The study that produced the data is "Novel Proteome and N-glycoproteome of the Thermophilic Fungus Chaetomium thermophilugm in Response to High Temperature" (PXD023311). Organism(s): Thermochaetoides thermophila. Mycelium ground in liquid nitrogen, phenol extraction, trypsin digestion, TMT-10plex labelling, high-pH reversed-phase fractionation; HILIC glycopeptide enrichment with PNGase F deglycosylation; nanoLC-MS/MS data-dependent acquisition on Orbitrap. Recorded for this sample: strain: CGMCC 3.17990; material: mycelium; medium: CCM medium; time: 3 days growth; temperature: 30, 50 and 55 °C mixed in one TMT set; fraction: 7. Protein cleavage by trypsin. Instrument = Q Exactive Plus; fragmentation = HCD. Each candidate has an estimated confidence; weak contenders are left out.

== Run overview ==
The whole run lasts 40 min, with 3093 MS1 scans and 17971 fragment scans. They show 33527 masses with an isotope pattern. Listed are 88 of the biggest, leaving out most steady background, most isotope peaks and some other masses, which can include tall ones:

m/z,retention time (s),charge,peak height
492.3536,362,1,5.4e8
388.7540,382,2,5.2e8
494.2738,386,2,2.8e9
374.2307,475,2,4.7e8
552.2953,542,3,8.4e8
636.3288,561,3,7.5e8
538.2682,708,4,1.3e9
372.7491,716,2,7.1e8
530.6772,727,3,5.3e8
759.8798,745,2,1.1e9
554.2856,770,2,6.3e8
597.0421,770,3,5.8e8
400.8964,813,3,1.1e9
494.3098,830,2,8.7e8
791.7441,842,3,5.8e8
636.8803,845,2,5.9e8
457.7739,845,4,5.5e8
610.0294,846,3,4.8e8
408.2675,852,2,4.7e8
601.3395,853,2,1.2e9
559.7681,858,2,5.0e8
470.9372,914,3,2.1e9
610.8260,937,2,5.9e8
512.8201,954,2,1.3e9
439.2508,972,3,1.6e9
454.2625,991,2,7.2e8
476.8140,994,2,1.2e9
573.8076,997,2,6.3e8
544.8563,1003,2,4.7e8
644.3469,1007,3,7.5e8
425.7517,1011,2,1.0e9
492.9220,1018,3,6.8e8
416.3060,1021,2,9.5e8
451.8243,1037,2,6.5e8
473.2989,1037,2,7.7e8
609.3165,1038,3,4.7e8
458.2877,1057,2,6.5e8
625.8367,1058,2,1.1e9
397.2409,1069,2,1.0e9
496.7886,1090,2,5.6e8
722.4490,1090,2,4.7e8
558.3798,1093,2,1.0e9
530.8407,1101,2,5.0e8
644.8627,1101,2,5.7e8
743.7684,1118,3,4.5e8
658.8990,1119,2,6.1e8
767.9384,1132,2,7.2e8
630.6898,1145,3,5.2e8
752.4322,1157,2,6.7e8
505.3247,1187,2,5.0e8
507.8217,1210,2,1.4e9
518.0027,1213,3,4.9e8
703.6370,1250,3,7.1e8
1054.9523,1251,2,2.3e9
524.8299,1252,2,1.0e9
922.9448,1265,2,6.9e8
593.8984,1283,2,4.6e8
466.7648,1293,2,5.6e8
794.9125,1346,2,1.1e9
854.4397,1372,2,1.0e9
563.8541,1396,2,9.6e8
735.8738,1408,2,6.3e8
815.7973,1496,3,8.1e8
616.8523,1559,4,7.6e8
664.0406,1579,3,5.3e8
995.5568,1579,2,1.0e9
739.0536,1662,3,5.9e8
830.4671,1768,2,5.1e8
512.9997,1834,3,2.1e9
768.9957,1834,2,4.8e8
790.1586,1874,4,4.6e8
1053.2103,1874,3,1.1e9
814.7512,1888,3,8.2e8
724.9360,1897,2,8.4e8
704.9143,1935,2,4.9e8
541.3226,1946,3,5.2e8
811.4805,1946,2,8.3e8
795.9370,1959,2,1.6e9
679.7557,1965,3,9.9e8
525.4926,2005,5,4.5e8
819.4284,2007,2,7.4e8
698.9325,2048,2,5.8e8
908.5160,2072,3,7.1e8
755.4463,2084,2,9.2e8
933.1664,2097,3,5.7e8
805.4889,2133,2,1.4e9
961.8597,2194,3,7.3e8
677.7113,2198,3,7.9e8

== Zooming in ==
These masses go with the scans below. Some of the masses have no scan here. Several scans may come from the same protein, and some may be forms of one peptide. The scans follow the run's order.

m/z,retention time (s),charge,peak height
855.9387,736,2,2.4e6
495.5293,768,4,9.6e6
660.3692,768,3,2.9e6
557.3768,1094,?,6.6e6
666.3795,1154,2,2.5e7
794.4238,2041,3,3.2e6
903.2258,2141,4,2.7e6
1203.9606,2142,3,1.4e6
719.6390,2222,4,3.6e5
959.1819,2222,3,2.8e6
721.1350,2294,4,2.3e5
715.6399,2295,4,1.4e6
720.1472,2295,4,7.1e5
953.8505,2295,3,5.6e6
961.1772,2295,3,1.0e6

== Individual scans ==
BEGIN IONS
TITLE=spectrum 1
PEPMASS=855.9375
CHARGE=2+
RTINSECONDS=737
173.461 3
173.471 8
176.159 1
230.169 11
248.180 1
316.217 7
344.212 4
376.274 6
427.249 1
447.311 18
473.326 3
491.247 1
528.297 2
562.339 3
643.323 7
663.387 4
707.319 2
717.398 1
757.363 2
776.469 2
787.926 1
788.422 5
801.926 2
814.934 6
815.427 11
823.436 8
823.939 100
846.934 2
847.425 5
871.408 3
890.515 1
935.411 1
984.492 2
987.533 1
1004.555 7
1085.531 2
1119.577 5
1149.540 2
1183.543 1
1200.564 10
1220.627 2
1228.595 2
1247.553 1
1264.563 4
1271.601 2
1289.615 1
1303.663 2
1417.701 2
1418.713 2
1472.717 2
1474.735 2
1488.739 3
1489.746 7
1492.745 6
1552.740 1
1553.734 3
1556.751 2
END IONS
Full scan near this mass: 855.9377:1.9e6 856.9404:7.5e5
What each peak is: 376.274 (y1 +K(tmt)), 447.311 (y2 +A), 562.339 (y3 +D), 663.387 (y4 +T), 776.469 (y5 +L), 890.515 (y6 +N), 1004.555 (y7 +N), 1119.577 (y8 +D), 1220.627 (y9 +T), 344.212 (b1 +(tmt)-N), 491.247 (b2 +M(ox)), 707.319 (b4 +TD), 935.411 (b6 +NN), 1149.540 (b8 +LT), 1264.563 (b9 +D), 987.533 (y7-NH3), 1303.663 (y10-CH4SO), 427.249 (b2-CH4SO), 528.297 (b3-CH4SO), 643.323 (b4-CH4SO), 757.363 (b5-CH4SO), 871.408 (b6-CH4SO), 984.492 (b7-CH4SO), 1200.564 (b9-CH4SO), 1271.601 (b10-CH4SO), 316.217 (a1), 823.939 (parent-CH4SO²⁺), 846.934 (parent-H2O²⁺), 847.425 (parent-NH3²⁺), 230.169 (intact tag)
Sequence: (tmt)-NM(ox)TDNNLTDAK(tmt)
P(correct): 0.99
Lower-ranked matches: -

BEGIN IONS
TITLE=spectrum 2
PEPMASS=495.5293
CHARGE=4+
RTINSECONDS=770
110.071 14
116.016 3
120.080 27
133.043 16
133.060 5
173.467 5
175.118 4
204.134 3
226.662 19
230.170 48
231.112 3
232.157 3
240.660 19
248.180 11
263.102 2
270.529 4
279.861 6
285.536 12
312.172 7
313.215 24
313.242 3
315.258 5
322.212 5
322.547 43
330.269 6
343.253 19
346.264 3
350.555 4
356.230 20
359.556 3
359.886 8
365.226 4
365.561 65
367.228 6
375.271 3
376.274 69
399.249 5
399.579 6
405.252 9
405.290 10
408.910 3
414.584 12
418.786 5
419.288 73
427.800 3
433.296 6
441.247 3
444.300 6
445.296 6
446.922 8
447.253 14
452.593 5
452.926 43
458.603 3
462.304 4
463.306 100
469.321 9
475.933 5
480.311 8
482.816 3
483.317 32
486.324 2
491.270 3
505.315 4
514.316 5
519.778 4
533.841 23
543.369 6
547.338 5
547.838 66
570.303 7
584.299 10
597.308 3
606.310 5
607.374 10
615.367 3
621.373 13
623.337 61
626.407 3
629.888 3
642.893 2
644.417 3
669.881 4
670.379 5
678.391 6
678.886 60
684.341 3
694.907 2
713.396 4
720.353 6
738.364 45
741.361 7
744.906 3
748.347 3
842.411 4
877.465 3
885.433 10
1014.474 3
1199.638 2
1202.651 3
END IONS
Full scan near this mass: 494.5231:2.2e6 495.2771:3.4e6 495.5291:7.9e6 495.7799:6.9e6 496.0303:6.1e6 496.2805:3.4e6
What each peak is: 376.274 (y1 +K(tmt)), 463.306 (y2 +S), 232.157 (y2²⁺), 623.337 (y3 +C(cam)), 312.172 (y3²⁺), 738.364 (y4 +D), 885.433 (y5 +F), 1014.474 (y6 +E), 343.253 (b1 +(tmt)-L), 480.311 (b2 +H), 240.660 (b2²⁺), 419.288 (b3²⁺ +K(tmt)), 279.861 (b3³⁺), 483.317 (b4²⁺ +Q), 322.547 (b4³⁺), 547.838 (b5²⁺ +E), 365.561 (b5³⁺), 621.373 (b6²⁺ +F), 414.584 (b6³⁺), 678.886 (b7²⁺ +D), 452.926 (b7³⁺), 445.296 (y2-H2O), 606.310 (y3-NH3), 720.353 (y4-H2O), 462.304 (b2-H2O), 669.881 (b7-H2O²⁺), 670.379 (b7-NH3²⁺), 315.258 (a1), 491.270 (parent-NH3⁴⁺), 263.102 (internal FD), 486.324 (internal K(tmt)Q), 615.367 (internal K(tmt)QE), 110.071 (imm(H)), 120.080 (imm(F)), 133.043 (imm(C(cam))), 230.170 (intact tag)
Sequence: (tmt)-LHK(tmt)QEFDC(cam)SK(tmt)
P(correct): 0.99
Lower-ranked matches: -

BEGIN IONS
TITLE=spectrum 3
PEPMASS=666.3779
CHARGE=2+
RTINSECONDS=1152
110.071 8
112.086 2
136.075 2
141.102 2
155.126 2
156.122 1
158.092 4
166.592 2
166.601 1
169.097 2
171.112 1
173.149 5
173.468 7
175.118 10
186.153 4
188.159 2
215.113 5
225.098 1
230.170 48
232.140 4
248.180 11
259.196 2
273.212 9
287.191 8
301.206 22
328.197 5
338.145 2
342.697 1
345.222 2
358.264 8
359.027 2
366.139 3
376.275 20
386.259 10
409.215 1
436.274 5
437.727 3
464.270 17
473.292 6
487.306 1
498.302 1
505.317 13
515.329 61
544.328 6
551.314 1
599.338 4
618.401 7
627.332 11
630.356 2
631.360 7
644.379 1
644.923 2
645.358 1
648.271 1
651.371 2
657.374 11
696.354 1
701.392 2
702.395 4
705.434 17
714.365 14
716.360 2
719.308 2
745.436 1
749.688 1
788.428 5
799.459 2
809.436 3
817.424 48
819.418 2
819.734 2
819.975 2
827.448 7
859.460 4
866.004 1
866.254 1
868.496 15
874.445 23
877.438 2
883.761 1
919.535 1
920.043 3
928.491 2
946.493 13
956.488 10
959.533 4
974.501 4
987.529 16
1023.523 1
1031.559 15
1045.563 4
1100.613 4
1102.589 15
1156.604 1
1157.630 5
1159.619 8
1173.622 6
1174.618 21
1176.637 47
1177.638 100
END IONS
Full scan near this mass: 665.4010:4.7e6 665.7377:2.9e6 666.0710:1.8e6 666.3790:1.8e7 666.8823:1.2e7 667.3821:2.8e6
What each peak is: 175.118 (y1 +R), 232.140 (y2 +G), 345.222 (y3 +L), 515.329 (y5 +GL), 630.356 (y6 +D), 701.392 (y7 +A), 788.428 (y8 +S), 859.460 (y9 +A), 946.493 (y10 +S), 1045.563 (y11 +V), 287.191 (b1 +(tmt)-G), 386.259 (b2 +V), 473.292 (b3 +S), 544.328 (b4 +A), 631.360 (b5 +S), 702.395 (b6 +A), 817.424 (b7 +D), 874.445 (b8 +G), 987.529 (b9 +L), 1100.613 (b10 +L), 1157.630 (b11 +G), 158.092 (y1-NH3), 215.113 (y2-NH3), 328.197 (y3-NH3), 498.302 (y5-NH3), 928.491 (y10-H2O), 259.196 (a1), 358.264 (a2), 959.533 (a9), 657.374 (parent-H2O²⁺), 112.086 (imm(R-NH3)), 230.170 (intact tag)
Sequence: (tmt)-GVSASADGLLGR
P(correct): 0.99
Lower-ranked matches: -

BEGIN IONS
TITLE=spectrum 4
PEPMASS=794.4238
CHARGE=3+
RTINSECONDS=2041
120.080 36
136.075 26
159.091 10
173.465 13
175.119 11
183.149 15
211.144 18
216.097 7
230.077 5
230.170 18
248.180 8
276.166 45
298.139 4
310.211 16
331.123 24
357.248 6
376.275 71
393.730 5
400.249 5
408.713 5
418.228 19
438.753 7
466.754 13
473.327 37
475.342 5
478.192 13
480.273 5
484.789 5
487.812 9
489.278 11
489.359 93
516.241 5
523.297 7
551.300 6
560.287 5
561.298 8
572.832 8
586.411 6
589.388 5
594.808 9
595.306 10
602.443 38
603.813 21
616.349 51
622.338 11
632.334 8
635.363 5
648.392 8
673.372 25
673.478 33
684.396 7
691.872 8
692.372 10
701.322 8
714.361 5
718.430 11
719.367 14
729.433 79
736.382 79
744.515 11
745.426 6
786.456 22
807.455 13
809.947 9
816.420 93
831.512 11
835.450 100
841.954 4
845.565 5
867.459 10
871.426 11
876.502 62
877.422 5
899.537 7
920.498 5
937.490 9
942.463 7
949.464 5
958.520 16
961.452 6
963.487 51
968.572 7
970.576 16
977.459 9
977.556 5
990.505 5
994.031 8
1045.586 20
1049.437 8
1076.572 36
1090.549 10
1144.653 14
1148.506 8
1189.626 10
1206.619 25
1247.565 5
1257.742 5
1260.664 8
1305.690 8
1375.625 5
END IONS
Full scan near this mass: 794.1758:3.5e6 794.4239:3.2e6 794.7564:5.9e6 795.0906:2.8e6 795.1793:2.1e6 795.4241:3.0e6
What each peak is: 175.119 (y1 +R), 276.166 (y2 +T), 561.298 (y5 +AVD), 632.334 (y6 +A), 719.367 (y7 +S), 816.420 (y8 +P), 408.713 (y8²⁺), 963.487 (y9 +F), 1076.572 (y10 +L), 616.349 (b4), 729.433 (b5 +I), 876.502 (b6 +F), 977.556 (b7 +T), 1206.619 (b9 +ND), 1305.690 (b10 +V), 473.327 (a3), 331.123 (internal TND), 478.192 (internal FTND), 120.080 (imm(F)), 230.170 (intact tag)
Sequence: (tmt)-AVTDIFTNDVLFPSAAVDTR
P(correct): 0.99
Lower-ranked matches: -

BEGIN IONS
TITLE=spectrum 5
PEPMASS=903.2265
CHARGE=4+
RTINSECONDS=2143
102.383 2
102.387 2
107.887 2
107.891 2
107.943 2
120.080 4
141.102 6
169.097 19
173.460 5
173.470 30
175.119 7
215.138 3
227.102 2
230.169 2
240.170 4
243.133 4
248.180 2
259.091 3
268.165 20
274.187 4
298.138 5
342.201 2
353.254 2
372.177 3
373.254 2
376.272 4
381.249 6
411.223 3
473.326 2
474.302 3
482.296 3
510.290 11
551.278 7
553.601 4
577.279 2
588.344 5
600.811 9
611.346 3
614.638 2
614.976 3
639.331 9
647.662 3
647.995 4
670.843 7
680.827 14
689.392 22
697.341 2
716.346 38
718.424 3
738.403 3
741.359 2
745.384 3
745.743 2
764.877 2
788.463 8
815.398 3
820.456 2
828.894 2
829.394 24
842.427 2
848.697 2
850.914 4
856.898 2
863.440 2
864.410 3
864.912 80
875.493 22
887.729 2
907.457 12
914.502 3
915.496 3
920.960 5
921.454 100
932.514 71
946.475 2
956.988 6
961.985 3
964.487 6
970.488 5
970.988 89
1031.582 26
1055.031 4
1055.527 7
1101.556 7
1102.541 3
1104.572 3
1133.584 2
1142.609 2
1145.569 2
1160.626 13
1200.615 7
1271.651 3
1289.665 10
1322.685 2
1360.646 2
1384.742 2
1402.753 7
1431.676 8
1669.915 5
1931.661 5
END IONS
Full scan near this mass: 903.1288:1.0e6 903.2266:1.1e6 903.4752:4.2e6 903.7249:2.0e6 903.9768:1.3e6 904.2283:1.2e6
What each peak is: 175.119 (y1 +R), 274.187 (y2 +V), 373.254 (y3 +V), 474.302 (y4 +T), 588.344 (y5 +N), 689.392 (y6 +T), 788.463 (y7 +V), 875.493 (y8 +S), 932.514 (y9 +G), 1031.582 (y10 +V), 1160.626 (y11 +E), 1289.665 (y12 +E), 1402.753 (y13 +L), 1669.915 (y16 +PAV), 863.440 (b6), 964.487 (b7 +T), 1101.556 (b8 +H), 551.278 (b8²⁺), 1200.615 (b9 +V), 600.811 (b9²⁺), 1360.646 (b10 +C(cam)), 680.827 (b10²⁺), 1431.676 (b11 +A), 716.346 (b11²⁺), 764.877 (b12²⁺ +P), 829.394 (b13²⁺ +E), 864.912 (b14²⁺ +A), 921.454 (b15²⁺ +L), 970.988 (b16²⁺ +V), 1055.031 (b18²⁺ +PA), 1104.572 (b19²⁺ +V), 914.502 (y9-H2O), 1142.609 (y11-H2O), 1271.651 (y12-H2O), 1384.742 (y13-H2O), 946.475 (b7-H2O), 961.985 (b16-H2O²⁺), 141.102 (internal AP-CO), 169.097 (internal AP), 215.138 (internal LE-CO), 227.102 (internal PE), 243.133 (internal LE), 259.091 (internal EE), 268.165 (internal VPA), 298.138 (internal APE), 342.201 (internal VLE), 372.177 (internal LEE), 381.249 (internal ALVP), 411.223 (internal PEAL), 510.290 (internal PEALV), 639.331 (internal PAVLEE), 120.080 (imm(F)), 230.169 (intact tag), 1055.527 (b18²⁺ iso1)
Sequence: (tmt)-TAEFNATHVC(cam)APEALVPAVLEEVGSVTNTVVR
P(correct): 0.99
Lower-ranked matches: -

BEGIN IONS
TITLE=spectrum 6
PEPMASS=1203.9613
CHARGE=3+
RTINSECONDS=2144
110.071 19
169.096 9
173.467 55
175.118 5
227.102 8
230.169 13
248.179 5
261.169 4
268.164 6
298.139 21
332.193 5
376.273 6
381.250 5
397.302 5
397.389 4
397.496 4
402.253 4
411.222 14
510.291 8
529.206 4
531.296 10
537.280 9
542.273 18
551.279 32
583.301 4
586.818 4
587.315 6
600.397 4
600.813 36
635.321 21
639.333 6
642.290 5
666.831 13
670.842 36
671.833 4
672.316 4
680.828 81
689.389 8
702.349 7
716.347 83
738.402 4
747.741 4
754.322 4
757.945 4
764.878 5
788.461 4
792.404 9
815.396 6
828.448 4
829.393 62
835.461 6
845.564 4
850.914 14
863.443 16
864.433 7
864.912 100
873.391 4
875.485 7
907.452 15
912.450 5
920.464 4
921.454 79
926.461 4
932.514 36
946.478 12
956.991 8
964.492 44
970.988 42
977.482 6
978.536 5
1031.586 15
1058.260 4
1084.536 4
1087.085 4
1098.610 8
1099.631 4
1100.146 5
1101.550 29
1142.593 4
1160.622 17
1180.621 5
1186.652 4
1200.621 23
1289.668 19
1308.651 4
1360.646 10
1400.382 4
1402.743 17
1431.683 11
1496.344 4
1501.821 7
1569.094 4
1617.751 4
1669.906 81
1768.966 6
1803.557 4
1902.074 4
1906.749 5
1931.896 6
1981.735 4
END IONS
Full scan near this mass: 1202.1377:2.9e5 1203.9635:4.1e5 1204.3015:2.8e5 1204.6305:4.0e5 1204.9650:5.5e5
The same neutral mass as scan 5, in a different charge state and at about the same time. Shared peaks include that scan's y7, y8, y9, y10, y11, y12, y13 and y16.
What each peak is: 175.118 (y1 +R), 689.389 (y6), 788.461 (y7 +V), 875.485 (y8 +S), 932.514 (y9 +G), 1031.586 (y10 +V), 1160.622 (y11 +E), 1289.668 (y12 +E), 1402.743 (y13 +L), 1501.821 (y14 +V), 1669.906 (y16 +PA), 835.461 (y16²⁺), 1768.966 (y17 +V), 402.253 (b2 +(tmt)-TA), 531.296 (b3 +E), 792.404 (b5 +FN), 863.443 (b6 +A), 964.492 (b7 +T), 1101.550 (b8 +H), 551.279 (b8²⁺), 1200.621 (b9 +V), 600.813 (b9²⁺), 1360.646 (b10 +C(cam)), 680.828 (b10²⁺), 1431.683 (b11 +A), 716.347 (b11²⁺), 764.878 (b12²⁺ +P), 829.393 (b13²⁺ +E), 864.912 (b14²⁺ +A), 921.454 (b15²⁺ +L), 970.988 (b16²⁺ +V), 946.478 (b7-H2O), 542.273 (b8-H2O²⁺), 672.316 (b10-NH3²⁺), 912.450 (b15-H2O²⁺), 169.096 (internal AP), 227.102 (internal PE), 268.164 (internal VPA), 298.139 (internal APE), 381.250 (internal ALVP), 411.222 (internal PEAL), 510.291 (internal PEALV), 639.333 (internal PAVLEE), 110.071 (imm(H)), 230.169 (intact tag)
Sequence: (tmt)-TAEFNATHVC(cam)APEALVPAVLEEVGSVTNTVVR
P(correct): 0.99
Lower-ranked matches: -

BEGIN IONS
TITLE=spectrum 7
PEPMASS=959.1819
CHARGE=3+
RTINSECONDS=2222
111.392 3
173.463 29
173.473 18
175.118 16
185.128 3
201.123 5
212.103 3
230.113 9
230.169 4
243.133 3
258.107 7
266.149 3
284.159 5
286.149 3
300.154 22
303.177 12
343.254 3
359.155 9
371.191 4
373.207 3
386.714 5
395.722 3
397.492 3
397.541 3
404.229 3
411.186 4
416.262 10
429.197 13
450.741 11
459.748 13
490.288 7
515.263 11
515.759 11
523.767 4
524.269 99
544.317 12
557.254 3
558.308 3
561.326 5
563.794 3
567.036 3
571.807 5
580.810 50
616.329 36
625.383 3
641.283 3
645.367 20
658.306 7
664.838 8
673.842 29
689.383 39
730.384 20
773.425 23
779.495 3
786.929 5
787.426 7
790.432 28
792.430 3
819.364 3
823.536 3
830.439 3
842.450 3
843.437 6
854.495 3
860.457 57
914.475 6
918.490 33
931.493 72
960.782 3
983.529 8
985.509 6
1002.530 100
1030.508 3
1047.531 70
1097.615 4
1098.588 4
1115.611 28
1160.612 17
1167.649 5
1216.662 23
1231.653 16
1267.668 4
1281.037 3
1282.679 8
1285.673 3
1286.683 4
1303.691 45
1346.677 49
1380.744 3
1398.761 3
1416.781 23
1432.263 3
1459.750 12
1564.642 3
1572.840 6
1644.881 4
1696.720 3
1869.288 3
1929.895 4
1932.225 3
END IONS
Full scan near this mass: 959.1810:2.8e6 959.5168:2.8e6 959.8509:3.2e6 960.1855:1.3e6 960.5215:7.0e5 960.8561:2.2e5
What each peak is: 175.118 (y1 +R), 303.177 (y2 +Q), 416.262 (y3 +L), 544.317 (y4 +Q), 645.367 (y5 +T), 773.425 (y6 +Q), 860.457 (y7 +S), 931.493 (y8 +A), 1002.530 (y9 +A), 1115.611 (y10 +L), 558.308 (y10²⁺), 1216.662 (y11 +T), 1303.691 (y12 +S), 1416.781 (y13 +I), 1644.881 (y15 +DI), 343.254 (b1 +(tmt)-L), 490.288 (b2 +M(ox)), 561.326 (b3 +A), 689.383 (b4 +Q), 790.432 (b5 +T), 918.490 (b6 +Q), 1047.531 (b7 +E), 1160.612 (b8 +L), 1231.653 (b9 +A), 1346.677 (b10 +D), 1459.750 (b11 +I), 1572.840 (b12 +I), 286.149 (y2-NH3), 842.450 (y7-H2O), 843.437 (y7-NH3), 985.509 (y9-NH3), 1098.588 (y10-NH3), 1285.673 (y12-H2O), 1398.761 (y13-H2O), 625.383 (b4-CH4SO), 854.495 (b6-CH4SO), 983.529 (b7-CH4SO), 1030.508 (b7-NH3), 1167.649 (b9-CH4SO), 1282.679 (b10-CH4SO), 185.128 (internal LA), 201.123 (internal IS), 212.103 (internal QT-H2O), 230.113 (internal QT), 243.133 (internal EL), 258.107 (internal QE), 300.154 (internal LAD), 359.155 (internal TQE), 371.191 (internal QEL), 373.207 (internal STLA), 429.197 (internal ELAD), 230.169 (intact tag), 1286.683 (y12-H2O iso1)
Sequence: (tmt)-LM(ox)AQTQELADIISTLAASQTQLQR
P(correct): 0.99
Lower-ranked matches: -

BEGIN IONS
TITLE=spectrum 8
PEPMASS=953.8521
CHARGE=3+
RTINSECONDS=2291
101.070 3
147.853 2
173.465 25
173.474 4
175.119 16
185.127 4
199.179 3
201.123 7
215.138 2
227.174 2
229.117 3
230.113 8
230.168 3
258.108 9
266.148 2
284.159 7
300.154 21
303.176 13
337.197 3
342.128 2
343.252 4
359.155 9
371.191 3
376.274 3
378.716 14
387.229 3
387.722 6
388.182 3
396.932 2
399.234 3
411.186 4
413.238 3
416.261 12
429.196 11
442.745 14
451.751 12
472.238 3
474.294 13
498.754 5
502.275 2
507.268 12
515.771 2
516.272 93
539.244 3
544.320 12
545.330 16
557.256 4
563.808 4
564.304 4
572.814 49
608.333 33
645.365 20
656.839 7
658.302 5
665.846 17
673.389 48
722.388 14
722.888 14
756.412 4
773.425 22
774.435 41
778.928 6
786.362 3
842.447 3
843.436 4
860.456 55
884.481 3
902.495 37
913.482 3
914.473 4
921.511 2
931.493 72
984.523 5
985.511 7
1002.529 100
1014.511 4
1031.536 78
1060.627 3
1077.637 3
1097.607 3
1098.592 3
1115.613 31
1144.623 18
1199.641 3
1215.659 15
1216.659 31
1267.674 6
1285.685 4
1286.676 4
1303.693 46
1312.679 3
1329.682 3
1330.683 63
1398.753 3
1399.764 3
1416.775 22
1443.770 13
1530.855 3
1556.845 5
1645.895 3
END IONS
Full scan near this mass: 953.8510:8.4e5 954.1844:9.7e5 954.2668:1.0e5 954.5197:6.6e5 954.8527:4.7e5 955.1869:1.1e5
Compared with scan 7, the neutral mass is about 15.99 Da lighter. The peaks in common include that scan's y6, y7, y8, y9, y10, y11, y12 and y13. Shifted by that mass: that scan's b2 to 474.294, b3 to 545.330, b4 to 673.389, b5 to 774.435, b6 to 902.495.
What each peak is: 175.119 (y1 +R), 303.176 (y2 +Q), 416.261 (y3 +L), 544.320 (y4 +Q), 645.365 (y5 +T), 773.425 (y6 +Q), 860.456 (y7 +S), 931.493 (y8 +A), 1002.529 (y9 +A), 1115.613 (y10 +L), 1216.659 (y11 +T), 1303.693 (y12 +S), 1416.775 (y13 +I), 343.252 (b1 +(tmt)-L), 474.294 (b2 +M), 545.330 (b3 +A), 673.389 (b4 +Q), 774.435 (b5 +T), 902.495 (b6 +Q), 1031.536 (b7 +E), 1144.623 (b8 +L), 1215.659 (b9 +A), 1330.683 (b10 +D), 1443.770 (b11 +I), 1556.845 (b12 +I), 399.234 (y3-NH3), 842.447 (y7-H2O), 843.436 (y7-NH3), 913.482 (y8-H2O), 914.473 (y8-NH3), 984.523 (y9-H2O), 985.511 (y9-NH3), 1097.607 (y10-H2O), 1098.592 (y10-NH3), 1199.641 (y11-NH3), 1285.685 (y12-H2O), 1286.676 (y12-NH3), 884.481 (b6-H2O), 1014.511 (b7-NH3), 1312.679 (b10-H2O), 185.127 (internal LA), 199.179 (internal II-CO), 201.123 (internal IS), 215.138 (internal TL), 227.174 (internal II), 229.117 (internal DI), 230.113 (internal QT), 258.108 (internal QE), 300.154 (internal LAD), 359.155 (internal TQE), 371.191 (internal QEL), 388.182 (internal ASQT), 413.238 (internal LADI), 429.196 (internal ELAD), 472.238 (internal TQEL), 101.070 (imm(Q)), 230.168 (intact tag)
Sequence: (tmt)-LMAQTQELADIISTLAASQTQLQR
P(correct): 0.99
Lower-ranked matches: -

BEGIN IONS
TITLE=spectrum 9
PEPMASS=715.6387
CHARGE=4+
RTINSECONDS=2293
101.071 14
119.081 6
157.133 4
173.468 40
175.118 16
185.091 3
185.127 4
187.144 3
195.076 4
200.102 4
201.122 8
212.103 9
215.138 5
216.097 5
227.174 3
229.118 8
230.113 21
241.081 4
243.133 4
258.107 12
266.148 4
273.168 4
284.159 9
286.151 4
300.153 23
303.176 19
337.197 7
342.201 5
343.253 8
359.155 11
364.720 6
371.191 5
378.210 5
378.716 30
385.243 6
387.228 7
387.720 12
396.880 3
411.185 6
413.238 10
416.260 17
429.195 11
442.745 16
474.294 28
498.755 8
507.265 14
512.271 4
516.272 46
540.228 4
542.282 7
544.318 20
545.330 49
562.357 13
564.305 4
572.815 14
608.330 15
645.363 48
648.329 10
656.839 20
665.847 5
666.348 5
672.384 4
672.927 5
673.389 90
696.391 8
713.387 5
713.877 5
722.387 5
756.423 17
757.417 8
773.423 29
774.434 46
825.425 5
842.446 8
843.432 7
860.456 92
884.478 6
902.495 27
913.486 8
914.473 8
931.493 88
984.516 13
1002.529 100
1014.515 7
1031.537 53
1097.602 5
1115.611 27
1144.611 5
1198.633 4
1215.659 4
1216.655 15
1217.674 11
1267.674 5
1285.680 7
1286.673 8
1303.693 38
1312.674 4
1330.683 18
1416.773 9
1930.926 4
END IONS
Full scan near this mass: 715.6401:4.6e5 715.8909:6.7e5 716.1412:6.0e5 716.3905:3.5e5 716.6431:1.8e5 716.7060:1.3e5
The same neutral mass as scan 8, at another charge and at about the same time. The peaks in common include scan 8's y6, y7, y8, y9, y10, y11, y12 and y13.
What each peak is: 175.118 (y1 +R), 303.176 (y2 +Q), 416.260 (y3 +L), 544.318 (y4 +Q), 645.363 (y5 +T), 773.423 (y6 +Q), 860.456 (y7 +S), 931.493 (y8 +A), 1002.529 (y9 +A), 1115.611 (y10 +L), 1216.655 (y11 +T), 1303.693 (y12 +S), 1416.773 (y13 +I), 343.253 (b1 +(tmt)-L), 474.294 (b2 +M), 545.330 (b3 +A), 673.389 (b4 +Q), 774.434 (b5 +T), 902.495 (b6 +Q), 1031.537 (b7 +E), 1144.611 (b8 +L), 1215.659 (b9 +A), 1330.683 (b10 +D), 286.151 (y2-NH3), 378.210 (y6-H2O²⁺), 842.446 (y7-H2O), 843.432 (y7-NH3), 913.486 (y8-H2O), 914.473 (y8-NH3), 984.516 (y9-H2O), 1097.602 (y10-H2O), 1285.680 (y12-H2O), 1286.673 (y12-NH3), 756.423 (b5-H2O), 884.478 (b6-H2O), 1014.515 (b7-NH3), 1198.633 (b9-NH3), 1312.674 (b10-H2O), 157.133 (internal LA-CO), 185.127 (internal LA), 187.144 (internal TL-CO), 200.102 (internal AQ), 201.122 (internal IS), 212.103 (internal QT-H2O), 215.138 (internal TL), 216.097 (internal SQ), 227.174 (internal II), 229.118 (internal DI), 230.113 (internal QT), 243.133 (internal EL), 258.107 (internal QE), 300.153 (internal LAD), 342.201 (internal DII), 359.155 (internal TQE), 371.191 (internal QEL), 413.238 (internal LADI), 429.195 (internal ELAD), 101.071 (imm(Q))
Sequence: (tmt)-LMAQTQELADIISTLAASQTQLQR
P(correct): 0.99
Lower-ranked matches: -

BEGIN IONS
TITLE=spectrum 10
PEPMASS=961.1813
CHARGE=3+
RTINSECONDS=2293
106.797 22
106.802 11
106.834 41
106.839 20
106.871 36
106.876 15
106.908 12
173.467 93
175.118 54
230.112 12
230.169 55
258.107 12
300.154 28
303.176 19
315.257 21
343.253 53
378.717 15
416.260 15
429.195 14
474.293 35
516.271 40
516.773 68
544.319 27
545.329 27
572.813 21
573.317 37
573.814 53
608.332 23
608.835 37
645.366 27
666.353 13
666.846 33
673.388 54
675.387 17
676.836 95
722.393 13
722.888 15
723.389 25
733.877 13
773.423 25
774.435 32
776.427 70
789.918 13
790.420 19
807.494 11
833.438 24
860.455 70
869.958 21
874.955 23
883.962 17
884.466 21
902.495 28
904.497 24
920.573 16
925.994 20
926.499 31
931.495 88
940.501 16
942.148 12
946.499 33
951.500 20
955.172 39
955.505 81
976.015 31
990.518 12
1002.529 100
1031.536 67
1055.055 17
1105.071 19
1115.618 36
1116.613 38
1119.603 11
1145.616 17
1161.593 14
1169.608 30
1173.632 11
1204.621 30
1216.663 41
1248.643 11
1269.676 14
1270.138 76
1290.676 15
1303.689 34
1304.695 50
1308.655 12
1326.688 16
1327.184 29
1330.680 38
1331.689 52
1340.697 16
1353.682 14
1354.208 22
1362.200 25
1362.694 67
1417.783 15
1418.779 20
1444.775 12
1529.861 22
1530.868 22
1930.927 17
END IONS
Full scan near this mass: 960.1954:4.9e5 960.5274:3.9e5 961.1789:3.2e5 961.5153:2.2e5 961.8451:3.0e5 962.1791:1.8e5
Relative to scan 8, this peptide measures about 21.99 Da heavier. Shared peaks include scan 8's y5, y6, y7, y8, y9, y10, y11 and y12.
What each peak is: 175.118 (y1 +R), 303.176 (y2 +Q), 416.260 (y3 +L), 544.319 (y4 +Q), 645.366 (y5 +T), 773.423 (y6 +Q), 860.455 (y7 +S), 931.495 (y8 +A), 1002.529 (y9 +A), 1115.618 (y10 +L), 1216.663 (y11 +T), 608.835 (y11²⁺), 1303.689 (y12 +S), 1529.861 (y14 +II), 925.994 (y17²⁺ +LAD(na)), 990.518 (y18²⁺ +E), 1105.071 (y20²⁺ +TQ), 1204.621 (y22²⁺ +AQ), 1270.138 (y23²⁺ +M), 343.253 (b1 +(tmt)-L), 474.293 (b2 +M), 545.329 (b3 +A), 673.388 (b4 +Q), 774.435 (b5 +T), 902.495 (b6 +Q), 1031.536 (b7 +E), 315.257 (a1), 955.172 (parent-H2O³⁺), 955.505 (parent-NH3³⁺), 230.112 (internal AAS), 230.169 (intact tag), 926.499 (y17²⁺ iso1), 1116.613 (y10 iso1), 1304.695 (y12 iso1), 1530.868 (y14 iso1)
Sequence: (tmt)-LMAQTQELADIISTLAASQTQLQR, carrying a sodium ion in place of a proton (+21.982 Da) at an undetermined site
P(correct): 0.90
Lower-ranked matches: -

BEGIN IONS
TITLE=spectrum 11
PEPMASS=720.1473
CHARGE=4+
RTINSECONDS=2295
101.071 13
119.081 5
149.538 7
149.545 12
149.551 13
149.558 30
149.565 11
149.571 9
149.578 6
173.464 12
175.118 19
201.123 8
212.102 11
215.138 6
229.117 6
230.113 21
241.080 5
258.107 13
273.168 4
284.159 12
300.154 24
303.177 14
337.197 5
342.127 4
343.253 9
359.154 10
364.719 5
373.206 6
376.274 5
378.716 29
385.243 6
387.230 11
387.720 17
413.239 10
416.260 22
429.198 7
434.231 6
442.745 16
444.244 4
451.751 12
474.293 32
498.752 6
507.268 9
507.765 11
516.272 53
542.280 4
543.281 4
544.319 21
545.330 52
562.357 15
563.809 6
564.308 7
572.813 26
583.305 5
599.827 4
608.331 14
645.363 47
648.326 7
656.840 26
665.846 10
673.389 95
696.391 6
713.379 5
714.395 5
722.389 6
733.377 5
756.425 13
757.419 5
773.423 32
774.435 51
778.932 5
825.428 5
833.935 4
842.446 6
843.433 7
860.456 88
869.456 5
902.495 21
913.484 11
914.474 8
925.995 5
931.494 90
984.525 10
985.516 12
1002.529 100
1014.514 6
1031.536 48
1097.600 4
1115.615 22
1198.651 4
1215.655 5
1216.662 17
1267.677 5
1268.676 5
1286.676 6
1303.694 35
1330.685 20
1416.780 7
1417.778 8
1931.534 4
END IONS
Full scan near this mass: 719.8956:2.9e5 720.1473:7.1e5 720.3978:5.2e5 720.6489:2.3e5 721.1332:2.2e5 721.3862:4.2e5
What each peak is: 175.118 (y1 +R), 303.177 (y2 +Q), 416.260 (y3 +L), 544.319 (y4 +Q), 645.363 (y5 +T), 773.423 (y6 +Q), 860.456 (y7 +S), 931.494 (y8 +A), 1002.529 (y9 +A), 1115.615 (y10 +L), 1216.662 (y11 +T), 1303.694 (y12 +S), 1416.780 (y13 +I), 343.253 (b1 +(tmt)-L), 842.446 (y7-H2O), 843.433 (y7-NH3), 913.484 (y8-H2O), 914.474 (y8-NH3), 984.525 (y9-H2O), 1097.600 (y10-H2O), 1198.651 (y11-H2O), 599.827 (y11-H2O²⁺), 1286.676 (y12-NH3), 756.425 (y14-H2O²⁺), 212.102 (internal AAS-H2O), 230.113 (internal AAS), 300.154 (internal LAD), 359.154 (internal TQE), 373.206 (internal STLA), 413.239 (internal LADI), 429.198 (internal ELAD), 101.071 (imm(Q)), 1417.778 (y13 iso1)
Sequence: (tmt)-LM(ox)AQTQELADIISTLAASQTQLQR isolated at M+2
P(correct): 0.85
Lower-ranked matches: something else (prob. 0.15)

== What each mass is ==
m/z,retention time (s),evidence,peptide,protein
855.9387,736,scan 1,(tmt)-NM(ox)TDNNLTDAK(tmt),EDC4-like protein pdc1 beta-propeller domain-containing protein (G0RYS4)
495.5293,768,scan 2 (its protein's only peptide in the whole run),(tmt)-LHK(tmt)QEFDC(cam)SK(tmt),Sulfhydryl oxidase (G0RXR2) (rests on one peptide)
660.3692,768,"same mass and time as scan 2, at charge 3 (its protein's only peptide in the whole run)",(tmt)-LHK(tmt)QEFDC(cam)SK(tmt),Sulfhydryl oxidase (G0RXR2) (rests on one peptide)
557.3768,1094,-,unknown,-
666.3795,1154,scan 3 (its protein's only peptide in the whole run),(tmt)-GVSASADGLLGR,ATPase synthesis protein 25 (G0S6Z3) (rests on one peptide)
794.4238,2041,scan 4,(tmt)-AVTDIFTNDVLFPSAAVDTR,Uncharacterized protein (G0S135)
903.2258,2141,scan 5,(tmt)-TAEFNATHVC(cam)APEALVPAVLEEVGSVTNTVVR,Uncharacterized protein (G0S135)
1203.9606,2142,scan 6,(tmt)-TAEFNATHVC(cam)APEALVPAVLEEVGSVTNTVVR,Uncharacterized protein (G0S135)
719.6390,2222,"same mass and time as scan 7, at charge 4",(tmt)-LM(ox)AQTQELADIISTLAASQTQLQR,EDC4-like protein pdc1 beta-propeller domain-containing protein (G0RYS4)
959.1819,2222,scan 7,(tmt)-LM(ox)AQTQELADIISTLAASQTQLQR,EDC4-like protein pdc1 beta-propeller domain-containing protein (G0RYS4)
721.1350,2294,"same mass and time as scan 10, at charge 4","(tmt)-LMAQTQELADIISTLAASQTQLQR, carrying a sodium ion in place of a proton (+21.982 Da) at an undetermined site",EDC4-like protein pdc1 beta-propeller domain-containing protein (G0RYS4)
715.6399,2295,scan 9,(tmt)-LMAQTQELADIISTLAASQTQLQR,EDC4-like protein pdc1 beta-propeller domain-containing protein (G0RYS4)
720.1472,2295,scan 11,(tmt)-LM(ox)AQTQELADIISTLAASQTQLQR isolated at M+2,EDC4-like protein pdc1 beta-propeller domain-containing protein (G0RYS4)
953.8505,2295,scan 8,(tmt)-LMAQTQELADIISTLAASQTQLQR,EDC4-like protein pdc1 beta-propeller domain-containing protein (G0RYS4)
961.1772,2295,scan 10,"(tmt)-LMAQTQELADIISTLAASQTQLQR, carrying a sodium ion in place of a proton (+21.982 Da) at an undetermined site",EDC4-like protein pdc1 beta-propeller domain-containing protein (G0RYS4)

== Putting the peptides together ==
- Scans 1, 7, 8, 9, 10 and 11: 2 peptides of EDC4-like protein pdc1 beta-propeller domain-containing protein (CTHT_0007720, G0RYS4, Chaetomium thermophilum). These scans cover residues 1133-1143 and 1369-1392 of its 1659 residues.
- Scans 4, 5 and 6: 2 peptides of Uncharacterized protein (CTHT_0012200, G0S135, Chaetomium thermophilum). These scans cover residues 426-457 and 697-716 of its 933 residues.